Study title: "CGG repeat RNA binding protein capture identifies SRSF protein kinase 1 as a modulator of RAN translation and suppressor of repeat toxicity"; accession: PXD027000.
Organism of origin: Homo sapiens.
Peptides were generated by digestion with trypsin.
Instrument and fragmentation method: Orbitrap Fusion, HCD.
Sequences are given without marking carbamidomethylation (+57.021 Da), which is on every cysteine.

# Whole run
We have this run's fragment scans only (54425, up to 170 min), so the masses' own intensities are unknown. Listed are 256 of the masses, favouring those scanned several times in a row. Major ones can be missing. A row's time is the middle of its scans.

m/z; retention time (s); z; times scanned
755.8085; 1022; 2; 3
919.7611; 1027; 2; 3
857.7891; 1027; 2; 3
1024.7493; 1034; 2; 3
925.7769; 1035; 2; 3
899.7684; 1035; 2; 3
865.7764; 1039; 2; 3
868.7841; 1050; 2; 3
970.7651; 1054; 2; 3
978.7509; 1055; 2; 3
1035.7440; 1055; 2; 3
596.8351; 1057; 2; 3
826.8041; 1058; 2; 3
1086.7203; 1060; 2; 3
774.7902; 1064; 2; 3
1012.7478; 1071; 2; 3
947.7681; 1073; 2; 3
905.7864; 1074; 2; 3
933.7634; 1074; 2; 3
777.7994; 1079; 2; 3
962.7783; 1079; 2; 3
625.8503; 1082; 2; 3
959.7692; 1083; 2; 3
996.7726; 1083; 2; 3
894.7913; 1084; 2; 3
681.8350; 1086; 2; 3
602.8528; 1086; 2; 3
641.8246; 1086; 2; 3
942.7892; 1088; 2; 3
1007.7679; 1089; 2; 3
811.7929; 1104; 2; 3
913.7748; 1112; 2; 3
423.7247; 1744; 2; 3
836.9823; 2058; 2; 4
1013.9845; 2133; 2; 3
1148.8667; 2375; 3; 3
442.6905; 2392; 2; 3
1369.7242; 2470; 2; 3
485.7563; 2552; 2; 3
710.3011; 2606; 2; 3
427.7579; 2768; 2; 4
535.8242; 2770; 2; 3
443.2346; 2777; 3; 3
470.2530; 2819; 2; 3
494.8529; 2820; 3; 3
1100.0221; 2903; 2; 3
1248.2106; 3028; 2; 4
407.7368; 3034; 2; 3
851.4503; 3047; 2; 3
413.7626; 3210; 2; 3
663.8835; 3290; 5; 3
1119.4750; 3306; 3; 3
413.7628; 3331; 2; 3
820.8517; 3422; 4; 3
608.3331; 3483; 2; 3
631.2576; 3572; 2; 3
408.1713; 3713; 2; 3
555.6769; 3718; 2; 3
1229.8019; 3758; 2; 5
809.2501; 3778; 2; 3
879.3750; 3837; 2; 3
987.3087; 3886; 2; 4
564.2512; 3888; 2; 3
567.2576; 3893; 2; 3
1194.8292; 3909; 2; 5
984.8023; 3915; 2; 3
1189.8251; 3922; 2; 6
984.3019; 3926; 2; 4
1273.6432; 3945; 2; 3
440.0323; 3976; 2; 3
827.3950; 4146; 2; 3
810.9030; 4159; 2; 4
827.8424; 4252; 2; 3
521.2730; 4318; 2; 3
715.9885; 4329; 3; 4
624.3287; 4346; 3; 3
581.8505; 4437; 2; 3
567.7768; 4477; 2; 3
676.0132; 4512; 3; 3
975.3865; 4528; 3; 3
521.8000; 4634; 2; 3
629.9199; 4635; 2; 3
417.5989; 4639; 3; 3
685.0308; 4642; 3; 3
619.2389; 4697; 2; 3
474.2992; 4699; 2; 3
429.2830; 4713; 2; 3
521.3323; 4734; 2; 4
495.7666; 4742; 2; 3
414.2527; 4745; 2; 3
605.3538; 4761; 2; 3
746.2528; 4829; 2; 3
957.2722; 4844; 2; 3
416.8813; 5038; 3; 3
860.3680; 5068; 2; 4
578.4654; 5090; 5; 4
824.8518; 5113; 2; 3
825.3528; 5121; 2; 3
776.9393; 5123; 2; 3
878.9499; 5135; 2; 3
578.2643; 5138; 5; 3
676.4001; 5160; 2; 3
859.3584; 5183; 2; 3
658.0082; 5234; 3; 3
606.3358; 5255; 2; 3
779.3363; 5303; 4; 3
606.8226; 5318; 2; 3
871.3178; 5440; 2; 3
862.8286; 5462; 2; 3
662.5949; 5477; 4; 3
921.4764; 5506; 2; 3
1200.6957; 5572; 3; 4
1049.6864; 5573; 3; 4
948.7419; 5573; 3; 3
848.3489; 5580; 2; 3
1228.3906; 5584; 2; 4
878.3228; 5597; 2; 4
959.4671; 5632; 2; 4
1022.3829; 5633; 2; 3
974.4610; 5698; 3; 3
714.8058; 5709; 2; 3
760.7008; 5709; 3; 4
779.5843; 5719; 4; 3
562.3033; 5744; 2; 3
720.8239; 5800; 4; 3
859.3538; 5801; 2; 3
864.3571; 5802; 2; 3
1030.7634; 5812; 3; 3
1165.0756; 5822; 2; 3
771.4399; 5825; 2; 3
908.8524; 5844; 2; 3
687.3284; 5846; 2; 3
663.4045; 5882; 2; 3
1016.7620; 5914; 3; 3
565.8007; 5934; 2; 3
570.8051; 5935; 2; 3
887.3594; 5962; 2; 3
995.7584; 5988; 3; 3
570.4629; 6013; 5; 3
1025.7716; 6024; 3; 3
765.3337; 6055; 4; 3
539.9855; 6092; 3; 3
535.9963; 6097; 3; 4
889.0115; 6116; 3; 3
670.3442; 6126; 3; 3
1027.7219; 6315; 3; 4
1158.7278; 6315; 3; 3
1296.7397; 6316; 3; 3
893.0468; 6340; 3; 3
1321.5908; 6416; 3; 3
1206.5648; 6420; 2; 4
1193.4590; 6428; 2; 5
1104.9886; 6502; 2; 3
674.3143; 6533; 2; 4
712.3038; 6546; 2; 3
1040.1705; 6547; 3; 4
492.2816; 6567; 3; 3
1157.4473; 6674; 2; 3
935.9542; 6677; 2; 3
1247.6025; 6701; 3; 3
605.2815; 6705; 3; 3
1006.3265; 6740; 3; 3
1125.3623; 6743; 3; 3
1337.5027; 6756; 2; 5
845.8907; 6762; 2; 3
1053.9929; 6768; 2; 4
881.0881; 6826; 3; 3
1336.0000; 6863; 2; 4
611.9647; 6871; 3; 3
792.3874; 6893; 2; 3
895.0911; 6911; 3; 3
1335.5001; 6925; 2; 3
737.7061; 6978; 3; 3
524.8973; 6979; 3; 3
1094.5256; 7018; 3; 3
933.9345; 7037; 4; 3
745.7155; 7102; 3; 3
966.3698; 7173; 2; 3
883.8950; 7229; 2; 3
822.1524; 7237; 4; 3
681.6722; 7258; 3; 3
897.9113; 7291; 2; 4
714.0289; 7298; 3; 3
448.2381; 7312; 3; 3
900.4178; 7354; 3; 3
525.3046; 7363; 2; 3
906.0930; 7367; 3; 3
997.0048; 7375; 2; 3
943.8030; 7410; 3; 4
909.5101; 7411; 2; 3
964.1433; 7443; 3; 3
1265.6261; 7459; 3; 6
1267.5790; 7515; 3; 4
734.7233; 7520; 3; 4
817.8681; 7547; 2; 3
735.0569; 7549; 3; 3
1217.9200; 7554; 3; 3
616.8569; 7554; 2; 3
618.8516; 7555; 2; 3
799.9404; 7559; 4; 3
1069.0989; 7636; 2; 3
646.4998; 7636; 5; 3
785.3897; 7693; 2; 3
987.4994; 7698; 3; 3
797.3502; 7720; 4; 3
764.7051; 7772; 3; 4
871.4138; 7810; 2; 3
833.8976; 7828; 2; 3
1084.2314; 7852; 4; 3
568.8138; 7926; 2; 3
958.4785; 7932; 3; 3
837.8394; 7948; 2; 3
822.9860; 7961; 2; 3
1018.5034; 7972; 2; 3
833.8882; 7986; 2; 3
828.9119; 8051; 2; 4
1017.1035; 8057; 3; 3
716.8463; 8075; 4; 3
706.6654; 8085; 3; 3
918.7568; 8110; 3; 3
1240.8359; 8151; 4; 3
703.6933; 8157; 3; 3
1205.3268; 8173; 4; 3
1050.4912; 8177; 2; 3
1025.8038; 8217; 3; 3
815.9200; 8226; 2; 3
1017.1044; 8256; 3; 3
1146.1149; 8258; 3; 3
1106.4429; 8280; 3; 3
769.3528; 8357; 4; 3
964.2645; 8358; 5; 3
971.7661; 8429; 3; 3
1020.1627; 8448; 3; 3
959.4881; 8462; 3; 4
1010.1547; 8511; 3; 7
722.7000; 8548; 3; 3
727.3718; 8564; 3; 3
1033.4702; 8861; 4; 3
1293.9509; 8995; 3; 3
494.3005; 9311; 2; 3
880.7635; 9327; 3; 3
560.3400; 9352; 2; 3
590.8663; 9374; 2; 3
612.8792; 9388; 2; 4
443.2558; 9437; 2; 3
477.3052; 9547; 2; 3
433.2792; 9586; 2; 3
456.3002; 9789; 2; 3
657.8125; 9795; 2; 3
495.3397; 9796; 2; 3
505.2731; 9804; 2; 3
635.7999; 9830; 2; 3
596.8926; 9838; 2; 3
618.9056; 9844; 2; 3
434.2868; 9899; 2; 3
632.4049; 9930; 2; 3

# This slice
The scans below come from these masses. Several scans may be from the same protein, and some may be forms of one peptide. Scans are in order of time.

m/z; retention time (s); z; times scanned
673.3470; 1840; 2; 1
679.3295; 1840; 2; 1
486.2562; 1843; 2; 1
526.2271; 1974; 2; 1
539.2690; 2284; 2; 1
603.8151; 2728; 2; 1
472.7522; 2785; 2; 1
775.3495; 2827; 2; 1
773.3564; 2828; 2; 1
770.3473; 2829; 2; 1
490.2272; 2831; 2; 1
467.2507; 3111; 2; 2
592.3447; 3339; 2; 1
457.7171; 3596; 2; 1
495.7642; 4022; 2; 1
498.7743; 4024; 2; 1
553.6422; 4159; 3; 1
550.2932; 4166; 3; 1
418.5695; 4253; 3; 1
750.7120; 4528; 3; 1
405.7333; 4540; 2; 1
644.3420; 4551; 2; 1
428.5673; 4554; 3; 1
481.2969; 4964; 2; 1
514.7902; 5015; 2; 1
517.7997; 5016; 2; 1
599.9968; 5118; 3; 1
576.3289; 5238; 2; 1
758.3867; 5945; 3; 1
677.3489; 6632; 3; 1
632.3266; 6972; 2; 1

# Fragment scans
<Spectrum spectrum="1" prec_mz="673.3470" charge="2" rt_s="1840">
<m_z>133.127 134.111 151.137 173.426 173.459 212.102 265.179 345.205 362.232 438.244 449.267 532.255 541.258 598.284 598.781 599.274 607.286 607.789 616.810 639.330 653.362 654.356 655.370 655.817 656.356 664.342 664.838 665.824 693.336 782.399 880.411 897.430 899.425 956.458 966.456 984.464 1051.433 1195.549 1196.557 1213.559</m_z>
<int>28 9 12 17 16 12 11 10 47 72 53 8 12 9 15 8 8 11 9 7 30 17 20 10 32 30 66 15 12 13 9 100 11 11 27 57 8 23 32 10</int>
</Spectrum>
Possible peptides:
  K[+4.0251]R[+6.0201]NEDEDSPNK[+4.0251] - confident, 99%
Protein: Large ribosomal subunit protein eL31 (RPL31, P62899)
Fragment matches:
m/z 133.127: y(1)-H2O
m/z 134.111: y(1)-NH3
m/z 151.137: y(1)
m/z 212.102: int PN
m/z 265.179: y(2)
m/z 345.205: y(3)-NH3
m/z 362.232: y(3)
m/z 449.267: y(4)
m/z 532.255: b(9)-H2O²⁺
m/z 541.258: b(9)²⁺
m/z 598.284: b(10)²⁺
m/z 598.781: y(10)-NH3²⁺
m/z 607.286: y(10)²⁺
m/z 607.789: y(10)²⁺ isotope
m/z 653.362: b(5)
m/z 664.342: p-H2O²⁺
m/z 664.838: p-NH3²⁺
m/z 693.336: y(6)
m/z 782.399: b(6)
m/z 880.411: b(7)-NH3
m/z 897.430: b(7)
m/z 956.458: a(8)
m/z 966.456: b(8)-H2O
m/z 984.464: b(8)
m/z 1051.433: y(9)
m/z 1195.549: b(10)
m/z 1196.557: y(10)-NH3
m/z 1213.559: y(10)

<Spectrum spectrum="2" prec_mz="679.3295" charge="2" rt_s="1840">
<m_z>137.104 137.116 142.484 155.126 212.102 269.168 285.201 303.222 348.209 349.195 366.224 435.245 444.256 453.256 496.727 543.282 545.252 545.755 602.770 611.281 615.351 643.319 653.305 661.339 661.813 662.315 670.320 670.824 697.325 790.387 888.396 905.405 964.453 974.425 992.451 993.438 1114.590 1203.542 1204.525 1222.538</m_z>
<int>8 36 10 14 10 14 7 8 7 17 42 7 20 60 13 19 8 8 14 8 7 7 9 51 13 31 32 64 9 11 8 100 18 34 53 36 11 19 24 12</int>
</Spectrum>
Possible peptides:
  K[+8.0142]R[+10.0083]NEDEDSPNK[+8.0142] - confident, 99%
Protein: Large ribosomal subunit protein eL31 (RPL31, P62899)
Fragment matches:
m/z 137.116: y(1)-H2O
m/z 155.126: y(1)
m/z 212.102: int PN
m/z 269.168: y(2)
m/z 303.222: b(2)
m/z 349.195: y(3)-NH3
m/z 366.224: y(3)
m/z 435.245: y(4)-H2O
m/z 453.256: y(4)
m/z 496.727: b(8)²⁺
m/z 545.252: b(9)²⁺
m/z 545.755: b(9)²⁺ isotope
m/z 602.770: y(10)-NH3²⁺
m/z 611.281: y(10)²⁺
m/z 643.319: b(5)-H2O
m/z 661.339: b(5)
m/z 670.320: p-H2O²⁺
m/z 670.824: p-NH3²⁺
m/z 697.325: y(6)
m/z 790.387: b(6)
m/z 888.396: b(7)-NH3
m/z 905.405: b(7)
m/z 964.453: a(8)
m/z 974.425: b(8)-H2O
m/z 992.451: b(8)
m/z 1203.542: b(10)
m/z 1204.525: y(10)-NH3

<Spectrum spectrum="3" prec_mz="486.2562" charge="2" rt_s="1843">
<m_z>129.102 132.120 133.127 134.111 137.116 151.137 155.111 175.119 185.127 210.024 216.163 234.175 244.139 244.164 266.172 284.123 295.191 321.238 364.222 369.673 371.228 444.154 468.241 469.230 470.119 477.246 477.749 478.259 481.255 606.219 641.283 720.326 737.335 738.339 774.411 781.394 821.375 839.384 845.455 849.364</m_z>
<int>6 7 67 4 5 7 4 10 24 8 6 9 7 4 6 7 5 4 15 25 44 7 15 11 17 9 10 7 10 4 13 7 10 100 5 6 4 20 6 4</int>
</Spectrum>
Possible peptides:
  K[+4.0251]TPCGEGSK[+4.0251] - confident, 99%
Protein: Small ribosomal subunit protein uS10 (RPS20, P60866)
Fragment matches:
m/z 133.127: y(1)-H2O
m/z 134.111: y(1)-NH3
m/z 151.137: y(1)
m/z 216.163: b(2)-H2O
m/z 234.175: b(2)
m/z 295.191: y(3)
m/z 369.673: y(7)²⁺
m/z 444.154: int PCGE
m/z 477.246: p-H2O²⁺
m/z 477.749: p-H2O²⁺ isotope
m/z 481.255: y(5)
m/z 641.283: y(6)
m/z 720.326: y(7)-H2O
m/z 738.339: y(7)
m/z 821.375: b(8)
m/z 839.384: y(8)

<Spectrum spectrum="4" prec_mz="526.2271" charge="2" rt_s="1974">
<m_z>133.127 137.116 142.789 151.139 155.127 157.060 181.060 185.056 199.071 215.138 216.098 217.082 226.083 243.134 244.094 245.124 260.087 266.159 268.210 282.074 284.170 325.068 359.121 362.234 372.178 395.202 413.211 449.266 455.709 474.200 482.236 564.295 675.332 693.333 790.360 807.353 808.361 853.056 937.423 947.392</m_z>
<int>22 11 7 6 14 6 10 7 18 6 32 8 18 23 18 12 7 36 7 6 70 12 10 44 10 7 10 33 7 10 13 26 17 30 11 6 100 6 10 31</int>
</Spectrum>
Compared with scan 1, the neutral mass is about 294.24 Da lighter. The peaks in common include scan 1's y(1), y(3), y(4) and y(6). Moved by the same mass: that scan's b(5) to 359.121 (b(3) here).
Possible peptides:
  NEDEDSPNK[+4.0251] - confident, 99%
Protein: Large ribosomal subunit protein eL31 (RPL31, P62899)
Fragment matches:
m/z 133.127: y(1)-H2O
m/z 151.139: y(1)
m/z 216.098: a(2)
m/z 226.083: b(2)-H2O
m/z 244.094: b(2)
m/z 359.121: b(3)
m/z 362.234: y(3)
m/z 449.266: y(4)
m/z 564.295: y(5)
m/z 675.332: y(6)-H2O
m/z 693.333: y(6)
m/z 790.360: y(7)-H2O
m/z 808.361: y(7)

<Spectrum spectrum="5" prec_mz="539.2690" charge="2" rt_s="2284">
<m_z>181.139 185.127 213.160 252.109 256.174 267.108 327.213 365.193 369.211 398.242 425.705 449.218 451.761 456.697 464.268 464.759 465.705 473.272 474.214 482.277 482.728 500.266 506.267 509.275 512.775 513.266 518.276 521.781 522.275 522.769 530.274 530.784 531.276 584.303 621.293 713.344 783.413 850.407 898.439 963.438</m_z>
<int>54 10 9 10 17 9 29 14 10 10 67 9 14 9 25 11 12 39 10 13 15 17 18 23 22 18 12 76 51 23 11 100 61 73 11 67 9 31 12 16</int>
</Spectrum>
Possible peptides:
  INHEGEVNR[+10.0083] - confident, 99%
Protein: Histone-binding protein RBBP4 (RBBP4, Q09028) (or a close relative)
Fragment matches:
m/z 185.127: y(1)
m/z 365.193: b(3)
m/z 398.242: y(3)
m/z 425.705: y(7)²⁺
m/z 474.214: y(8)-NH3²⁺
m/z 482.728: y(8)²⁺
m/z 509.275: y(4)-H2O
m/z 584.303: y(5)
m/z 713.344: y(6)
m/z 850.407: y(7)

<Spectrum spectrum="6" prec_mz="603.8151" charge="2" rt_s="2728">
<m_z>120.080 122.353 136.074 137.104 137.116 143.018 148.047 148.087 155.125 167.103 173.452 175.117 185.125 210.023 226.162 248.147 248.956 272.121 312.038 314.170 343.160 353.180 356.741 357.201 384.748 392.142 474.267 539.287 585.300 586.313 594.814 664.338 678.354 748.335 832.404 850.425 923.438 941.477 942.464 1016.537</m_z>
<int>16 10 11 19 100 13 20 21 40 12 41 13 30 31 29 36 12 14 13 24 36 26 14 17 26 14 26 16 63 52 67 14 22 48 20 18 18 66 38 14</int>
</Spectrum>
Possible peptides:
  EK[+8.0142]GK[+8.0142]FEDMAK[+8.0142] - confident, 99%
Protein: High mobility group protein B1 (HMGB1, P09429) (or a close relative)
Fragment matches:
m/z 120.080: F immonium
m/z 137.116: y(1)-H2O
m/z 155.125: y(1)
m/z 226.162: y(2)
m/z 248.147: b(2)-H2O
m/z 357.201: y(3)
m/z 392.142: int FED
m/z 539.287: y(9)²⁺
m/z 748.335: y(6)
m/z 832.404: b(7)-H2O
m/z 850.425: b(7)

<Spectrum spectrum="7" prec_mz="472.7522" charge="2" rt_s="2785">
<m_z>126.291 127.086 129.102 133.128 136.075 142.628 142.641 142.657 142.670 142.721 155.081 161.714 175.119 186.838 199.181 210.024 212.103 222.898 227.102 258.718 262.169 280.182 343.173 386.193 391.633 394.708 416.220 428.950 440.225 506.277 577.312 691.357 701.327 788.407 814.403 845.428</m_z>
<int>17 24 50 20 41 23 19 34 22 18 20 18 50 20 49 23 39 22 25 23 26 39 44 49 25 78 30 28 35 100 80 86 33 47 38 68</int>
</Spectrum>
Possible peptides:
  VGPNAPEEK[+4.0251] - confident, 99%
Protein: Fragile X messenger ribonucleoprotein 1 (FMR1, Q06787)
Fragment matches:
m/z 127.086: int GP-CO
m/z 129.102: a(2)
m/z 133.128: y(1)-H2O
m/z 155.081: int GP
m/z 212.103: int PN
m/z 227.102: int PE
m/z 262.169: y(2)-H2O
m/z 280.182: y(2)
m/z 386.193: y(7)-NH3²⁺
m/z 394.708: y(7)²⁺
m/z 506.277: y(4)
m/z 577.312: y(5)
m/z 691.357: y(6)
m/z 788.407: y(7)
m/z 845.428: y(8)

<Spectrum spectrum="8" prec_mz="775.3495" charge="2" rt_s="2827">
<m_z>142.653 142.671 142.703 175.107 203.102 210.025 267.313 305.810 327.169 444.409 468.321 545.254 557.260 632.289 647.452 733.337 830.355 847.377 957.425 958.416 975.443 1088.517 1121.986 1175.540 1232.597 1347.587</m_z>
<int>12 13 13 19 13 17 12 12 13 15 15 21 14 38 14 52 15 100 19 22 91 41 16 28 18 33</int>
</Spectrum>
Possible peptides:
  TTDGSLQNTSSEGSR[+10.0083] - confident, 99%
Protein: a variant or close relative of Fragile X messenger ribonucleoprotein 1 (FMR1, Q06787)
Fragment matches:
m/z 175.107: a(2)
m/z 203.102: b(2)
m/z 545.254: y(5)
m/z 557.260: b(6)-H2O
m/z 632.289: y(6)
m/z 733.337: y(7)
m/z 830.355: y(8)-NH3
m/z 847.377: y(8)
m/z 957.425: y(9)-H2O
m/z 958.416: y(9)-NH3
m/z 975.443: y(9)
m/z 1088.517: y(10)
m/z 1175.540: y(11)
m/z 1232.597: y(12)
m/z 1347.587: y(13)

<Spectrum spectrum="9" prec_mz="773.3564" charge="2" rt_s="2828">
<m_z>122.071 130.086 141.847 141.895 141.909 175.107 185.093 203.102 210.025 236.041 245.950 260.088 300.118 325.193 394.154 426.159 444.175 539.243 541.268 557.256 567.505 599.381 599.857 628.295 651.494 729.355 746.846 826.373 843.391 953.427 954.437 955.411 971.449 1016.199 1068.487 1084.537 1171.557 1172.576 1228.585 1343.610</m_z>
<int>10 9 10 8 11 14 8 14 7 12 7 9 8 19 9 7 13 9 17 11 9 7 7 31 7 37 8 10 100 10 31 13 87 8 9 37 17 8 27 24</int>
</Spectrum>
Relative to scan 8, the neutral mass is about 3.99 Da lighter. The peaks in common include that scan's b(2). Moved by the same mass: that scan's y(5) to 541.268, y(6) to 628.295, y(7) to 729.355, y(8) to 843.391, y(9) to 971.449.
Possible peptides:
  TTDGSLQNTSSEGSR[+6.0201] - confident, 99%
Protein: a variant or close relative of Fragile X messenger ribonucleoprotein 1 (FMR1, Q06787)
Fragment matches:
m/z 175.107: a(2)
m/z 185.093: b(2)-H2O
m/z 203.102: b(2)
m/z 260.088: int DGS
m/z 300.118: b(3)-H2O
m/z 325.193: y(3)
m/z 444.175: b(5)-H2O
m/z 541.268: y(5)
m/z 557.256: b(6)-H2O
m/z 628.295: y(6)
m/z 729.355: y(7)
m/z 826.373: y(8)-NH3
m/z 843.391: y(8)
m/z 953.427: y(9)-H2O
m/z 971.449: y(9)
m/z 1084.537: y(10)
m/z 1171.557: y(11)
m/z 1228.585: y(12)
m/z 1343.610: y(13)

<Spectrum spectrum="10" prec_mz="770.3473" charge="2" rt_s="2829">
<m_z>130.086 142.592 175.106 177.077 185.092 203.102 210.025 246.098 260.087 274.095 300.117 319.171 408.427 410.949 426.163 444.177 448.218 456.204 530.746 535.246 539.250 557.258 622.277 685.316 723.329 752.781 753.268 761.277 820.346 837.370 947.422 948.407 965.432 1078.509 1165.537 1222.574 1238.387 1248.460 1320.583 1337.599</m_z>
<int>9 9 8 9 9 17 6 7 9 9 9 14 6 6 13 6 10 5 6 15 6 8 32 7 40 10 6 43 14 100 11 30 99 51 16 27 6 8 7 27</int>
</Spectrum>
Against scan 9, this peptide measures about 6.02 Da lighter. Shared peaks include that scan's b(2). Shifted by that mass: scan 9's y(3) to 319.171, y(5) to 535.246, y(6) to 622.277, y(7) to 723.329, y(8) to 837.370.
Possible peptides:
  TTDGSLQNTSSEGSR - confident, 99%
Protein: a variant or close relative of Fragile X messenger ribonucleoprotein 1 (FMR1, Q06787)
Fragment matches:
m/z 175.106: a(2)
m/z 185.092: b(2)-H2O
m/z 203.102: b(2)
m/z 260.087: int DGS
m/z 300.117: b(3)-H2O
m/z 319.171: y(3)
m/z 444.177: b(5)-H2O
m/z 448.218: y(4)
m/z 530.746: y(10)-H2O²⁺
m/z 535.246: y(5)
m/z 557.258: b(6)-H2O
m/z 622.277: y(6)
m/z 685.316: b(7)-H2O
m/z 723.329: y(7)
m/z 820.346: y(8)-NH3
m/z 837.370: y(8)
m/z 947.422: y(9)-H2O
m/z 948.407: y(9)-NH3
m/z 965.432: y(9)
m/z 1078.509: y(10)
m/z 1165.537: y(11)
m/z 1222.574: y(12)
m/z 1320.583: y(13)-NH3
m/z 1337.599: y(13)

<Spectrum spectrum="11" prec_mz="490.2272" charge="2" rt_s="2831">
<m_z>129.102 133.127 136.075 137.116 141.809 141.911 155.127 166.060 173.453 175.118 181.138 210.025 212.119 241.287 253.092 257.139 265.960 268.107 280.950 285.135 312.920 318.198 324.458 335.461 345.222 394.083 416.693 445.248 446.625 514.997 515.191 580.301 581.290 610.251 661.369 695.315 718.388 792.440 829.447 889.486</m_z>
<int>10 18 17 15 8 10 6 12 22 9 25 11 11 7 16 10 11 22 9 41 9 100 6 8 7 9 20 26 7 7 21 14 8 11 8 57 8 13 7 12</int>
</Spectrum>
Possible peptides:
  FHDFDHR[+6.0201] - confident, 99%
Protein: Scaffold attachment factor B1 (SAFB, Q15424) (or a close relative)
Fragment matches:
m/z 181.138: y(1)
m/z 253.092: int HD
m/z 257.139: a(2)
m/z 285.135: b(2)
m/z 318.198: y(2)
m/z 416.693: y(6)²⁺
m/z 515.191: int HDFD
m/z 580.301: y(4)
m/z 695.315: y(5)

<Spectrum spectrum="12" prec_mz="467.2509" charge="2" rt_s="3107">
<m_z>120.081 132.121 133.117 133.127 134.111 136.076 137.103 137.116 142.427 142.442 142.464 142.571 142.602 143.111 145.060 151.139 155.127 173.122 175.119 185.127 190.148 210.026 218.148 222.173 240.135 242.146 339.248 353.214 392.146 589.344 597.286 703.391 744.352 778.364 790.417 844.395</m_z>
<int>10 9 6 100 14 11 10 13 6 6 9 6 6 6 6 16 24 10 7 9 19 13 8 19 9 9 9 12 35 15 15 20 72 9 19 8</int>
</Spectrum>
Possible peptides:
  GK[+4.0251]FEDMAK[+4.0251] - confident, 99%
Protein: High mobility group protein B1 (HMGB1, P09429) (or a close relative)
Fragment matches:
m/z 120.081: F immonium
m/z 133.127: y(1)-H2O
m/z 134.111: y(1)-NH3
m/z 151.139: y(1)
m/z 173.122: b(2)-NH3
m/z 190.148: b(2)
m/z 222.173: y(2)
m/z 353.214: y(3)
m/z 392.146: int FED
m/z 597.286: y(5)
m/z 744.352: y(6)

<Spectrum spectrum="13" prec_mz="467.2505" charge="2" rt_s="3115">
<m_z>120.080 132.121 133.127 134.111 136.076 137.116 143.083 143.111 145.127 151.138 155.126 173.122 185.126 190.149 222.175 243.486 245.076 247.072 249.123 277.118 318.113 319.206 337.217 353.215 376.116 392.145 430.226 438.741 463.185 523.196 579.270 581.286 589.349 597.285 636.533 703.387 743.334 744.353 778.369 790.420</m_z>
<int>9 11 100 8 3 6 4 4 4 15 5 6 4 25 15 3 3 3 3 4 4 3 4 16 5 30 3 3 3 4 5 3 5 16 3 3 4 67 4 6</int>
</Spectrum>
The same precursor as scan 12 and at about the same time. The peaks in common include that scan's b(2), y(1), y(2), y(3), y(5) and y(6).
Possible peptides:
  GK[+4.0251]FEDMAK[+4.0251] - confident, 99%
Protein: High mobility group protein B1 (HMGB1, P09429) (or a close relative)
Fragment matches:
m/z 120.080: F immonium
m/z 133.127: y(1)-H2O
m/z 134.111: y(1)-NH3
m/z 151.138: y(1)
m/z 173.122: b(2)-NH3
m/z 190.149: b(2)
m/z 222.175: y(2)
m/z 245.076: int ED
m/z 247.072: int DM
m/z 249.123: int FE-CO
m/z 277.118: int FE
m/z 318.113: int DMA
m/z 319.206: b(3)-H2O
m/z 337.217: b(3)
m/z 353.215: y(3)
m/z 376.116: int EDM
m/z 392.145: int FED
m/z 430.226: y(7)-NH3²⁺
m/z 438.741: y(7)²⁺
m/z 579.270: y(5)-H2O
m/z 581.286: b(5)
m/z 597.285: y(5)
m/z 744.353: y(6)

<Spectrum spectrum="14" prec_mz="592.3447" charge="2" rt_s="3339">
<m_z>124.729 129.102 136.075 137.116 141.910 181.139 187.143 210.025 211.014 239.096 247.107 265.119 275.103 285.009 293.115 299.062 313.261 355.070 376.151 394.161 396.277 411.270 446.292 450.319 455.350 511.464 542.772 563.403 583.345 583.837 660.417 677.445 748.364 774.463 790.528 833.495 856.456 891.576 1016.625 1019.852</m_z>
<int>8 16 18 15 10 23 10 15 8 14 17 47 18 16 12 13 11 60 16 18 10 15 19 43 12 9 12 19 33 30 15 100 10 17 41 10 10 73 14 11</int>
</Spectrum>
Possible peptides:
  EYTINIHK[+4.0251]R[+6.0201] - confident, 99%
Protein: Large ribosomal subunit protein eL31 (RPL31, P62899)
Fragment matches:
m/z 136.075: Y immonium
m/z 181.139: y(1)
m/z 265.119: a(2)
m/z 275.103: b(2)-H2O
m/z 293.115: b(2)
m/z 313.261: y(2)
m/z 376.151: b(3)-H2O
m/z 394.161: b(3)
m/z 446.292: y(7)²⁺
m/z 450.319: y(3)
m/z 563.403: y(4)
m/z 583.345: p-H2O²⁺
m/z 583.837: p-NH3²⁺
m/z 660.417: y(5)-NH3
m/z 677.445: y(5)
m/z 790.528: y(6)
m/z 891.576: y(7)

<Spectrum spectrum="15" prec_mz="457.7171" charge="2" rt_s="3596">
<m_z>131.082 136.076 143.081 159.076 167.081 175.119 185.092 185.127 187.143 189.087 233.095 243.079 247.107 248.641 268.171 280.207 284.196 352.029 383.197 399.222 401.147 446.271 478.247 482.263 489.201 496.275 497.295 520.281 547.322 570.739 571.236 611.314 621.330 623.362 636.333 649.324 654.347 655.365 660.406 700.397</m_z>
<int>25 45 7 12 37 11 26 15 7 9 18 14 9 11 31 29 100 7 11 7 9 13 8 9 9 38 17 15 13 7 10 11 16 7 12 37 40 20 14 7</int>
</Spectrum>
Possible peptides:
  EMGTPDVR[+10.0083] - confident, 99%
Protein: Large ribosomal subunit protein eL31 (RPL31, P62899)
Fragment matches:
m/z 185.127: y(1)
m/z 233.095: a(2)
m/z 243.079: b(2)-H2O
m/z 248.641: y(4)²⁺
m/z 284.196: y(2)
m/z 399.222: y(3)
m/z 401.147: b(4)-H2O
m/z 496.275: y(4)
m/z 636.333: y(6)-H2O
m/z 654.347: y(6)

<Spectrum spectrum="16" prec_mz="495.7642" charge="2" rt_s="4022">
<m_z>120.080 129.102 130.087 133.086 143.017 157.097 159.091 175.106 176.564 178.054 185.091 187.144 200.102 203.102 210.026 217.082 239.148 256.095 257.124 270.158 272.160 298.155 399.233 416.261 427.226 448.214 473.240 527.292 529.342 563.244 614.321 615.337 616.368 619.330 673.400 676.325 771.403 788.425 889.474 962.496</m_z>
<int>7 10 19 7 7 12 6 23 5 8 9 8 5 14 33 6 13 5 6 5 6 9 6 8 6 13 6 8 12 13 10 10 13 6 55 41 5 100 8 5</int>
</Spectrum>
Possible peptides:
  TTDGSLQIR - confident, 99%
Protein: Fragile X messenger ribonucleoprotein 1 (FMR1, Q06787)
Fragment matches:
m/z 175.106: a(2)
m/z 185.091: b(2)-H2O
m/z 203.102: b(2)
m/z 217.082: int TD
m/z 399.233: y(3)-NH3
m/z 416.261: y(3)
m/z 529.342: y(4)
m/z 616.368: y(5)
m/z 673.400: y(6)
m/z 771.403: y(7)-NH3
m/z 788.425: y(7)
m/z 889.474: y(8)

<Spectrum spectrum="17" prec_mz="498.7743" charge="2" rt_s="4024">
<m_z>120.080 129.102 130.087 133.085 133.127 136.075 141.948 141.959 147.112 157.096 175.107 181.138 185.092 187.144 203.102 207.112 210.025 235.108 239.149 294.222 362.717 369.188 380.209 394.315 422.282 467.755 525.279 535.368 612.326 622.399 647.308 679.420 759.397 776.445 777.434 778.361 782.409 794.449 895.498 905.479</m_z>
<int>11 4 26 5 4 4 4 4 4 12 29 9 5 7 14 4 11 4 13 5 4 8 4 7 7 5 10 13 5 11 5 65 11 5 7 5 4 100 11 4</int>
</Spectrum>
Compared with scan 16, the neutral mass is about 6.02 Da heavier. Shared peaks include scan 16's b(2). Shifted by that mass: that scan's y(3) to 422.282, y(4) to 535.368, y(5) to 622.399, y(6) to 679.420, y(7) to 794.449.
Possible peptides:
  TTDGSLQIR[+6.0201] - confident, 99%
Protein: Fragile X messenger ribonucleoprotein 1 (FMR1, Q06787)
Fragment matches:
m/z 175.107: a(2)
m/z 181.138: y(1)
m/z 185.092: b(2)-H2O
m/z 203.102: b(2)
m/z 294.222: y(2)
m/z 422.282: y(3)
m/z 535.368: y(4)
m/z 622.399: y(5)
m/z 679.420: y(6)
m/z 776.445: y(7)-H2O
m/z 777.434: y(7)-NH3
m/z 794.449: y(7)
m/z 895.498: y(8)

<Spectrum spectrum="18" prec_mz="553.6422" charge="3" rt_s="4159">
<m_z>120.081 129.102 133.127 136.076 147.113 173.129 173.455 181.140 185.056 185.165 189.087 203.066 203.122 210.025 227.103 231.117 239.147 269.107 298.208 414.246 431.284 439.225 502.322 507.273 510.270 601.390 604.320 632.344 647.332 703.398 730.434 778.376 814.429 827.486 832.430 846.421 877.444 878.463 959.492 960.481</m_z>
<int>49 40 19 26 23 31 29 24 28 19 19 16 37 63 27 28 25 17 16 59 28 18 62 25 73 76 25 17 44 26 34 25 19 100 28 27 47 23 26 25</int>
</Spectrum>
Possible peptides:
  DTGK[+4.0251]TPVEPEVAIHR[+6.0201] - confident, 99%
Protein: Small ribosomal subunit protein uS10 (RPS20, P60866)
Fragment matches:
m/z 181.140: y(1)
m/z 189.087: a(2)
m/z 414.246: y(7)²⁺
m/z 431.284: y(3)
m/z 502.322: y(4)
m/z 507.273: b(5)
m/z 601.390: y(5)
m/z 703.398: b(7)
m/z 730.434: y(6)
m/z 814.429: b(8)-H2O
m/z 827.486: y(7)

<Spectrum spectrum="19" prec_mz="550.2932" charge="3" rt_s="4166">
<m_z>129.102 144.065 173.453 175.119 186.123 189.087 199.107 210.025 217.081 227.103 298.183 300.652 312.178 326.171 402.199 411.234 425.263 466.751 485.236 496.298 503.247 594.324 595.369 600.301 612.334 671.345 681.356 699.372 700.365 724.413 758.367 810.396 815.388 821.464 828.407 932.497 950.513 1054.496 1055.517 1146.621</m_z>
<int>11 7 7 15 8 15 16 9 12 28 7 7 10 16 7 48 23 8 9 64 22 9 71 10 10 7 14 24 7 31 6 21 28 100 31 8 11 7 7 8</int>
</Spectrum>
Possible peptides:
  DTGKTPVEPEVAIHR - confident, 99%
Protein: Small ribosomal subunit protein uS10 (RPS20, P60866)
Fragment matches:
m/z 175.119: y(1)
m/z 186.123: int GK
m/z 189.087: a(2)
m/z 199.107: int TP
m/z 217.081: b(2)
m/z 227.103: int EP
m/z 298.183: y(5)²⁺
m/z 300.652: b(6)²⁺
m/z 312.178: y(2)
m/z 326.171: int PVE
m/z 402.199: b(4)
m/z 411.234: y(7)²⁺
m/z 425.263: y(3)
m/z 466.751: y(8)-H2O²⁺
m/z 485.236: b(5)-H2O
m/z 496.298: y(4)
m/z 503.247: b(5)
m/z 595.369: y(5)
m/z 600.301: b(6)
m/z 681.356: b(7)-H2O
m/z 699.372: b(7)
m/z 724.413: y(6)
m/z 810.396: b(8)-H2O
m/z 821.464: y(7)
m/z 828.407: b(8)
m/z 932.497: y(8)-H2O
m/z 950.513: y(8)
m/z 1054.496: b(10)
m/z 1146.621: y(10)

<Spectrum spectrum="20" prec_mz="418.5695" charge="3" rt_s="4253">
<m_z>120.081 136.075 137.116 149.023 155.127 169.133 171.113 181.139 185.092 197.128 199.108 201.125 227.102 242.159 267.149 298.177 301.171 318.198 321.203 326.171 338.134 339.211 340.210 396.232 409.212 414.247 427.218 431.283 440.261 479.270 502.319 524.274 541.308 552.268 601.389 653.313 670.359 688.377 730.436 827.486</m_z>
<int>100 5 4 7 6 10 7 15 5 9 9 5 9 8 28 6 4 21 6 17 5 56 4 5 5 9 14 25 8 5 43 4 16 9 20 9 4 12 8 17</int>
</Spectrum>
Relative to scan 18, this peptide measures about 405.22 Da lighter. Shared peaks include scan 18's y(1), y(3), y(4), y(5), y(6), y(7) and y(7)²⁺. Moved by the same mass: that scan's b(7) to 298.177 (b(3) here).
Possible peptides:
  TPVEPEVAIHR[+6.0201] - confident, 99%
Protein: Small ribosomal subunit protein uS10 (RPS20, P60866)
Fragment matches:
m/z 171.113: a(2)
m/z 181.139: y(1)
m/z 199.108: b(2)
m/z 298.177: b(3)
m/z 301.171: y(2)-NH3
m/z 318.198: y(2)
m/z 326.171: int PVE
m/z 409.212: b(4)-H2O
m/z 414.247: y(7)²⁺
m/z 427.218: b(4)
m/z 431.283: y(3)
m/z 502.319: y(4)
m/z 524.274: b(5)
m/z 552.268: int PVEPE
m/z 601.389: y(5)
m/z 653.313: b(6)
m/z 730.436: y(6)
m/z 827.486: y(7)

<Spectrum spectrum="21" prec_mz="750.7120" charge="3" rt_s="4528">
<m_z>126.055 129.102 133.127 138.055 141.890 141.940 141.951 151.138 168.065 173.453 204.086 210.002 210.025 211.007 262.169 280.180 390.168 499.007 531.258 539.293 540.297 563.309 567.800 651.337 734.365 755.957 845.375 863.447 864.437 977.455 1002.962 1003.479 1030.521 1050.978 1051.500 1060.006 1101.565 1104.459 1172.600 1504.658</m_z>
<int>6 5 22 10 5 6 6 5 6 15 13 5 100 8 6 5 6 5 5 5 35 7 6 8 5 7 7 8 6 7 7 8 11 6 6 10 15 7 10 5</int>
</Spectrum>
Possible peptides:
  K[+4.0251]LGEMWNNTAADDK[+4.0251]QPYEK[+4.0251] - confident, 99%
Protein: High mobility group protein B1 (HMGB1, P09429)
Fragment matches:
m/z 133.127: y(1)-H2O
m/z 151.138: y(1)
m/z 262.169: y(2)-H2O
m/z 280.180: y(2)
m/z 390.168: int PYE
m/z 531.258: b(9)-NH3²⁺
m/z 540.297: y(4)
m/z 563.309: b(5)
m/z 977.455: b(17)-NH3²⁺
m/z 1002.962: y(17)²⁺
m/z 1030.521: y(8)
m/z 1101.565: y(9)
m/z 1172.600: y(10)

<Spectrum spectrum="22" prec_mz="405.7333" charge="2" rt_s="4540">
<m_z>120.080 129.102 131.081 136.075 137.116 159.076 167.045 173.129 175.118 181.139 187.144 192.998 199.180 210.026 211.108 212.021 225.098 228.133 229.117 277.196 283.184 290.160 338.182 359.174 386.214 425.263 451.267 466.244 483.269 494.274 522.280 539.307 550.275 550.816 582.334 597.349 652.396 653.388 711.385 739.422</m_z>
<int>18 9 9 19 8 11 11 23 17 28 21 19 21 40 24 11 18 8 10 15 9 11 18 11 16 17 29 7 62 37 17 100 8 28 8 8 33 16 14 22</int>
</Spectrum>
Possible peptides:
  ASINMLR[+6.0201] - confident, 99%
Protein: Large ribosomal subunit protein uL30 (RPL7, P18124)
Fragment matches:
m/z 131.081: a(2)
m/z 159.076: b(2)
m/z 181.139: y(1)
m/z 277.196: y(2)-NH3
m/z 359.174: int INM
m/z 425.263: y(3)
m/z 522.280: y(4)-NH3
m/z 539.307: y(4)
m/z 652.396: y(5)
m/z 739.422: y(6)

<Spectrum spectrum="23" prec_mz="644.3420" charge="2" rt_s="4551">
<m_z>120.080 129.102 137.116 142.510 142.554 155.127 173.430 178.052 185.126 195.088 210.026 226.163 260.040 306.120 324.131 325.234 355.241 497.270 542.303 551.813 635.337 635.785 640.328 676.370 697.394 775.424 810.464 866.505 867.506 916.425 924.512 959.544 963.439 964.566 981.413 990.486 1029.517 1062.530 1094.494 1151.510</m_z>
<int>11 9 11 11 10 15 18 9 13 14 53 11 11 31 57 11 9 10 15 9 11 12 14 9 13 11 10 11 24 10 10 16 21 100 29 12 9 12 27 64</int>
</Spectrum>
Possible peptides:
  GEHPGLSIGDVAK[+8.0142] - confident, 99%
Protein: High mobility group protein B1 (HMGB1, P09429) (or a close relative)
Fragment matches:
m/z 137.116: y(1)-H2O
m/z 155.127: y(1)
m/z 226.163: y(2)
m/z 306.120: b(3)-H2O
m/z 324.131: b(3)
m/z 325.234: y(3)
m/z 542.303: y(11)-H2O²⁺
m/z 635.337: p-H2O²⁺
m/z 697.394: y(7)
m/z 867.506: y(9)
m/z 963.439: b(10)
m/z 964.566: y(10)
m/z 1062.530: b(11)

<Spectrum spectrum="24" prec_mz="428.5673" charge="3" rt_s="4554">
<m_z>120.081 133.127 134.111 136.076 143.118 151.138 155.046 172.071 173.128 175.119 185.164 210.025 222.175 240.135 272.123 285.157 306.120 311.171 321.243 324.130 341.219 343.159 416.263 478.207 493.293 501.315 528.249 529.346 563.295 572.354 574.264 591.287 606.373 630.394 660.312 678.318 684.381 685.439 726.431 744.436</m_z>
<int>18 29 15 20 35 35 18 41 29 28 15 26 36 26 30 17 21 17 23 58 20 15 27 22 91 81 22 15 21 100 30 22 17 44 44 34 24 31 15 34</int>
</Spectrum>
Relative to scan 23, the neutral mass is about 3.99 Da lighter. Shared peaks include scan 23's b(3). Moved by the same mass: that scan's y(1) to 151.138, y(2) to 222.175, y(3) to 321.243.
Possible peptides:
  GEHPGLSIGDVAK[+4.0251] - confident, 99%
Protein: High mobility group protein B1 (HMGB1, P09429) (or a close relative)
Fragment matches:
m/z 133.127: y(1)-H2O
m/z 134.111: y(1)-NH3
m/z 151.138: y(1)
m/z 222.175: y(2)
m/z 272.123: int GDV
m/z 306.120: b(3)-H2O
m/z 321.243: y(3)
m/z 324.130: b(3)
m/z 343.159: int GDVA
m/z 478.207: b(5)
m/z 493.293: y(5)
m/z 563.295: a(6)
m/z 591.287: b(6)
m/z 606.373: y(6)
m/z 660.312: b(7)-H2O
m/z 678.318: b(7)

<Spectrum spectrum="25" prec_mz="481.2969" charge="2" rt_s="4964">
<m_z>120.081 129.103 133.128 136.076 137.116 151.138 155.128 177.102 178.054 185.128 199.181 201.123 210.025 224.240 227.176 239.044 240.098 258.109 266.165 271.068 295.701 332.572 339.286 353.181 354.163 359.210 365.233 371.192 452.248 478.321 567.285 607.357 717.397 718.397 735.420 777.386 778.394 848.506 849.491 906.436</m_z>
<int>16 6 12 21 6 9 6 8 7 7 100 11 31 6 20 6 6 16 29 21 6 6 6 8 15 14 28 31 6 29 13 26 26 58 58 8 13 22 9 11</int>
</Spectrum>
Possible peptides:
  LIQEIVDK[+4.0251] - confident, 99%
Protein: Fragile X messenger ribonucleoprotein 1 (FMR1, Q06787)
Fragment matches:
m/z 133.128: y(1)-H2O
m/z 151.138: y(1)
m/z 199.181: a(2)
m/z 227.176: b(2)
m/z 240.098: int QE-H2O
m/z 258.109: int QE
m/z 266.165: y(2)
m/z 353.181: int IQE-H2O
m/z 359.210: y(6)-H2O²⁺
m/z 365.233: y(3)
m/z 371.192: int IQE
m/z 478.321: y(4)
m/z 607.357: y(5)
m/z 717.397: y(6)-H2O
m/z 718.397: y(6)-NH3
m/z 735.420: y(6)
m/z 848.506: y(7)

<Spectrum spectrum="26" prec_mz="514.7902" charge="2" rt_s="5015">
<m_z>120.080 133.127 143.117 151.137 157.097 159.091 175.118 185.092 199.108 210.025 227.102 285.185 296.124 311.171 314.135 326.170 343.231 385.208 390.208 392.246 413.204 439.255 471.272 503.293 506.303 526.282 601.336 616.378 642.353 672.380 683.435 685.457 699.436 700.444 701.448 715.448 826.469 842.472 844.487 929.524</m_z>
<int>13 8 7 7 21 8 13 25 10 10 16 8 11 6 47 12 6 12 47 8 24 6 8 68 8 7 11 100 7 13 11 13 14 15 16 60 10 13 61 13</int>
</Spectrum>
Possible peptides:
  SPEVLLGSAR - confident, 99%
Protein: Cyclin-dependent kinase 1 (CDK1, P06493)
Fragment matches:
m/z 157.097: a(2)
m/z 175.118: y(1)
m/z 185.092: b(2)
m/z 199.108: int PE-CO
m/z 227.102: int PE
m/z 296.124: b(3)-H2O
m/z 314.135: b(3)
m/z 326.170: int PEV
m/z 385.208: a(4)
m/z 390.208: y(4)
m/z 413.204: b(4)
m/z 439.255: int PEVL
m/z 471.272: y(9)²⁺
m/z 503.293: y(5)
m/z 526.282: b(5)
m/z 616.378: y(6)
m/z 715.448: y(7)
m/z 826.469: y(8)-H2O
m/z 844.487: y(8)

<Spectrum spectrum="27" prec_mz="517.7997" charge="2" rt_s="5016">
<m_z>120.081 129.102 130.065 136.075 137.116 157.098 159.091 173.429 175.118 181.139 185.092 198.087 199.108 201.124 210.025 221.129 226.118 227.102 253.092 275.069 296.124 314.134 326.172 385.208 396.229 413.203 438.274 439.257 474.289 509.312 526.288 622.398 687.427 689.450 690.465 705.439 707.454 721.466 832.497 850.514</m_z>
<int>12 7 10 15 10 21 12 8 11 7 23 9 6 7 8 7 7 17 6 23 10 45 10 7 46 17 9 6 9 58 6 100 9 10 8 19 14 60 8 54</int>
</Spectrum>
Against scan 26, the neutral mass is about 6.02 Da heavier. The peaks in common include scan 26's b(2), b(3), b(4) and b(5). Moved by the same mass: that scan's y(1) to 181.139, y(4) to 396.229, y(5) to 509.312, y(6) to 622.398, y(7) to 721.466.
Possible peptides:
  SPEVLLGSAR[+6.0201] - confident, 99%
Protein: Cyclin-dependent kinase 1 (CDK1, P06493)
Fragment matches:
m/z 157.098: a(2)
m/z 181.139: y(1)
m/z 185.092: b(2)
m/z 199.108: int PE-CO
m/z 227.102: int PE
m/z 296.124: b(3)-H2O
m/z 314.134: b(3)
m/z 326.172: int PEV
m/z 385.208: a(4)
m/z 396.229: y(4)
m/z 413.203: b(4)
m/z 439.257: int PEVL
m/z 474.289: y(9)²⁺
m/z 509.312: y(5)
m/z 526.288: b(5)
m/z 622.398: y(6)
m/z 721.466: y(7)
m/z 832.497: y(8)-H2O
m/z 850.514: y(8)

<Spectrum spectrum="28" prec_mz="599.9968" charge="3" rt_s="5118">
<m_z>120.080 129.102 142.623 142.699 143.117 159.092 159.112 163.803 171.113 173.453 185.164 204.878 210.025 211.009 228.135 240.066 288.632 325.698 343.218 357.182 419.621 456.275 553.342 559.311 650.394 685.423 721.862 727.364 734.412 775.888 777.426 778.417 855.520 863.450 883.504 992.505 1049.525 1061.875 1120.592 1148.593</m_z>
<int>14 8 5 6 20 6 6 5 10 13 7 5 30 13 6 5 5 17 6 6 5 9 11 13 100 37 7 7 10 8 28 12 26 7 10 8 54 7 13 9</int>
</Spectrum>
Possible peptides:
  IR[+6.0201]LESEEEGVPSTAIR[+6.0201] - probable, 85%
Protein: Cyclin-dependent kinase 1 (CDK1, P06493)
Fragment matches:
m/z 325.698: y(6)²⁺
m/z 553.342: y(5)
m/z 650.394: y(6)
m/z 734.412: b(6)
m/z 863.450: b(7)
m/z 992.505: b(8)
m/z 1049.525: b(9)
m/z 1120.592: a(10)
m/z 1148.593: b(10)

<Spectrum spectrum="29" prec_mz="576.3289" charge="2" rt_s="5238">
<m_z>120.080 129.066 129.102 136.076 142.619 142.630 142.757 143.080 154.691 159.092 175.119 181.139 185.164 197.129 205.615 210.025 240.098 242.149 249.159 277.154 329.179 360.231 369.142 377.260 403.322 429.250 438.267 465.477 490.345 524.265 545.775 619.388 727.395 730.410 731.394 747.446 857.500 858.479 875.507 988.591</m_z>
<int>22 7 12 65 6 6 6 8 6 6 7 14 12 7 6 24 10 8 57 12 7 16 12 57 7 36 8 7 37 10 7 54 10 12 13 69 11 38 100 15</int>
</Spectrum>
Possible peptides:
  YLQQELPVR[+6.0201] - confident, 99%
Protein: Branched-chain alpha-ketoacid dehydrogenase kinase (BCKDK, O14874)
Fragment matches:
m/z 136.076: Y immonium
m/z 181.139: y(1)
m/z 197.129: int PV
m/z 242.149: int LQ
m/z 249.159: a(2)
m/z 277.154: b(2)
m/z 360.231: y(3)-NH3
m/z 377.260: y(3)
m/z 429.250: y(7)-H2O²⁺
m/z 490.345: y(4)
m/z 619.388: y(5)
m/z 747.446: y(6)
m/z 857.500: y(7)-H2O
m/z 858.479: y(7)-NH3
m/z 875.507: y(7)
m/z 988.591: y(8)

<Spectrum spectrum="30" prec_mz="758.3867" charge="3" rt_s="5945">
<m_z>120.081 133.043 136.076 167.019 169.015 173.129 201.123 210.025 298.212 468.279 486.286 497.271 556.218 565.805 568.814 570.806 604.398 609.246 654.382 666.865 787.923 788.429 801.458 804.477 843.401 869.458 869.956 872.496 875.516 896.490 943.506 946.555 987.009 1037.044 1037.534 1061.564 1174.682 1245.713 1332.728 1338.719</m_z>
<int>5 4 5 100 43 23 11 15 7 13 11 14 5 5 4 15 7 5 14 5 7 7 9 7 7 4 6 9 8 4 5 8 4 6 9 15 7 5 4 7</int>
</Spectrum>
Possible peptides:
  TVTSFYNQSAIDAAAEK[+8.0142]PSVR[+10.0083] - confident, 99%
Protein: Branched-chain alpha-ketoacid dehydrogenase kinase (BCKDK, O14874)
Fragment matches:
m/z 120.081: F immonium
m/z 136.076: Y immonium
m/z 173.129: a(2)
m/z 201.123: b(2)
m/z 468.279: y(4)
m/z 604.398: y(5)
m/z 666.865: y(13)²⁺
m/z 787.923: y(15)²⁺
m/z 788.429: y(15)²⁺ isotope
m/z 804.477: y(7)
m/z 869.458: y(16)²⁺
m/z 869.956: y(16)²⁺ isotope
m/z 875.516: y(8)
m/z 946.555: y(9)
m/z 1037.044: y(19)²⁺
m/z 1061.564: y(10)
m/z 1174.682: y(11)
m/z 1245.713: y(12)
m/z 1332.728: y(13)

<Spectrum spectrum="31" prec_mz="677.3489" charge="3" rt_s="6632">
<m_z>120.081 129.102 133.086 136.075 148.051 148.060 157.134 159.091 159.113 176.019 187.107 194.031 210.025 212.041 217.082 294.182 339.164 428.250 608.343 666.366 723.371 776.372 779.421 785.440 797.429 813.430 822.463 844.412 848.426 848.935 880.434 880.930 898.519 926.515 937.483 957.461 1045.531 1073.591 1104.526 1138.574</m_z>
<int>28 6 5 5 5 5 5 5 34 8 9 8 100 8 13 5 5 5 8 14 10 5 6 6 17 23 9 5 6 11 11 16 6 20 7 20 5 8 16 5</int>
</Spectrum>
Possible peptides:
  R[+10.0083]PPSAFFLFCSEYR[+10.0083]PK[+8.0142] - probable, 85%
Protein: High mobility group protein B1 (HMGB1, P09429)
Fragment matches:
m/z 120.081: F immonium
m/z 136.075: Y immonium
m/z 666.366: b(6)
m/z 779.421: y(6)-H2O
m/z 785.440: a(7)
m/z 797.429: y(6)
m/z 813.430: b(7)
m/z 880.930: b(14)-H2O²⁺
m/z 898.519: a(8)
m/z 926.515: b(8)
m/z 957.461: y(7)
m/z 1073.591: b(9)
m/z 1104.526: y(8)

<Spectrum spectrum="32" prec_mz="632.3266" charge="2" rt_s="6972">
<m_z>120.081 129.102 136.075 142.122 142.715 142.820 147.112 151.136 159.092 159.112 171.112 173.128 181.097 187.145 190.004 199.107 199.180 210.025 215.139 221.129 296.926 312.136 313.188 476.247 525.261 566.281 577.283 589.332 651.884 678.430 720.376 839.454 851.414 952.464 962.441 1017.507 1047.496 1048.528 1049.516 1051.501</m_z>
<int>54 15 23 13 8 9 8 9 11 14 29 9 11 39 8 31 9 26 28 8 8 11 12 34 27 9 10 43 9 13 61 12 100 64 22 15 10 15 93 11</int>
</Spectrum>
Possible peptides:
  LTPTMMLYAGR[+10.0083] - confident, 99%
Protein: Branched-chain alpha-ketoacid dehydrogenase kinase (BCKDK, O14874)
Fragment matches:
m/z 136.075: Y immonium
m/z 171.112: int TP-CO
m/z 181.097: int TP-H2O
m/z 187.145: a(2)
m/z 199.107: int TP
m/z 215.139: b(2)
m/z 313.188: y(3)
m/z 476.247: y(4)
m/z 525.261: y(9)²⁺
m/z 589.332: y(5)
m/z 720.376: y(6)
m/z 851.414: y(7)
m/z 952.464: y(8)
m/z 1049.516: y(9)

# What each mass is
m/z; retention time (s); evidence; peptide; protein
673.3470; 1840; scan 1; K[+4.0251]R[+6.0201]NEDEDSPNK[+4.0251]; RPL31
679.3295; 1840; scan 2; K[+8.0142]R[+10.0083]NEDEDSPNK[+8.0142]; RPL31
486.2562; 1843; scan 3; K[+4.0251]TPCGEGSK[+4.0251]; RPS20
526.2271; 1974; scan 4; NEDEDSPNK[+4.0251]; RPL31
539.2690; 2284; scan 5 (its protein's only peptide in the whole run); INHEGEVNR[+10.0083]; RBBP4 (or a close relative) (rests on one peptide)
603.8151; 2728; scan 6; EK[+8.0142]GK[+8.0142]FEDMAK[+8.0142]; HMGB1 (or a close relative)
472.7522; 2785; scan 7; VGPNAPEEK[+4.0251]; FMR1
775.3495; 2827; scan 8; TTDGSLQNTSSEGSR[+10.0083]; a variant or close relative of FMR1
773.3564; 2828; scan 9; TTDGSLQNTSSEGSR[+6.0201]; a variant or close relative of FMR1
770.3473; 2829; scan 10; TTDGSLQNTSSEGSR; a variant or close relative of FMR1
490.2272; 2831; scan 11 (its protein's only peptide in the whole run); FHDFDHR[+6.0201]; SAFB (or a close relative) (rests on one peptide)
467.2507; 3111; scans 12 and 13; GK[+4.0251]FEDMAK[+4.0251]; HMGB1 (or a close relative)
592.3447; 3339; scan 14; EYTINIHK[+4.0251]R[+6.0201]; RPL31
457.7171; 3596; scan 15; EMGTPDVR[+10.0083]; RPL31
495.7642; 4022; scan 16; TTDGSLQIR; FMR1
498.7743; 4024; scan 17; TTDGSLQIR[+6.0201]; FMR1
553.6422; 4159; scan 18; DTGK[+4.0251]TPVEPEVAIHR[+6.0201]; RPS20
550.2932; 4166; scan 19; DTGKTPVEPEVAIHR; RPS20
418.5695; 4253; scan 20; TPVEPEVAIHR[+6.0201]; RPS20
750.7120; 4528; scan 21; K[+4.0251]LGEMWNNTAADDK[+4.0251]QPYEK[+4.0251]; HMGB1
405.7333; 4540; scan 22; ASINMLR[+6.0201]; RPL7
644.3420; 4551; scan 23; GEHPGLSIGDVAK[+8.0142]; HMGB1 (or a close relative)
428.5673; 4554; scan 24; GEHPGLSIGDVAK[+4.0251]; HMGB1 (or a close relative)
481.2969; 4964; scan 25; LIQEIVDK[+4.0251]; FMR1
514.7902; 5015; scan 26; SPEVLLGSAR; CDK1
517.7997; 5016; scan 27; SPEVLLGSAR[+6.0201]; CDK1
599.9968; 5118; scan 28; IR[+6.0201]LESEEEGVPSTAIR[+6.0201]; CDK1
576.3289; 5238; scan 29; YLQQELPVR[+6.0201]; BCKDK
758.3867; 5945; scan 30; TVTSFYNQSAIDAAAEK[+8.0142]PSVR[+10.0083]; BCKDK
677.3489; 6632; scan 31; R[+10.0083]PPSAFFLFCSEYR[+10.0083]PK[+8.0142]; HMGB1
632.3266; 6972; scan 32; LTPTMMLYAGR[+10.0083]; BCKDK

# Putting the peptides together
- Scans 1, 2, 4, 14 and 15: 4 peptides of Large ribosomal subunit protein eL31 (RPL31, P62899). These scans cover residues 24-32, 56-63 and 91-101 of its 125 residues.
- Scans 3, 18, 19 and 20: 3 peptides of Small ribosomal subunit protein uS10 (RPS20, P60866). These scans cover residues 5-19 and 67-75 of its 119 residues.
- Scans 6, 12, 13, 21, 23, 24 and 31: 5 peptides of High mobility group protein B1 (HMGB1, P09429). These scans cover residues 56-65, 97-112 and 115-146 of its 215 residues. 3 of the peptides could also come from a close relative.
- Scans 7, 8, 9, 10, 16, 17 and 25: 4 peptides of Fragile X messenger ribonucleoprotein 1 (FMR1, Q06787) or of its close relatives.
- Scans 26, 27 and 28: 2 peptides of Cyclin-dependent kinase 1 (CDK1, P06493). These scans cover residues 35-50 and 171-180 of its 297 residues.
- Scans 29, 30 and 32: 3 peptides of Branched-chain alpha-ketoacid dehydrogenase kinase (BCKDK, O14874). These scans cover residues 49-80 and 93-101 of its 412 residues.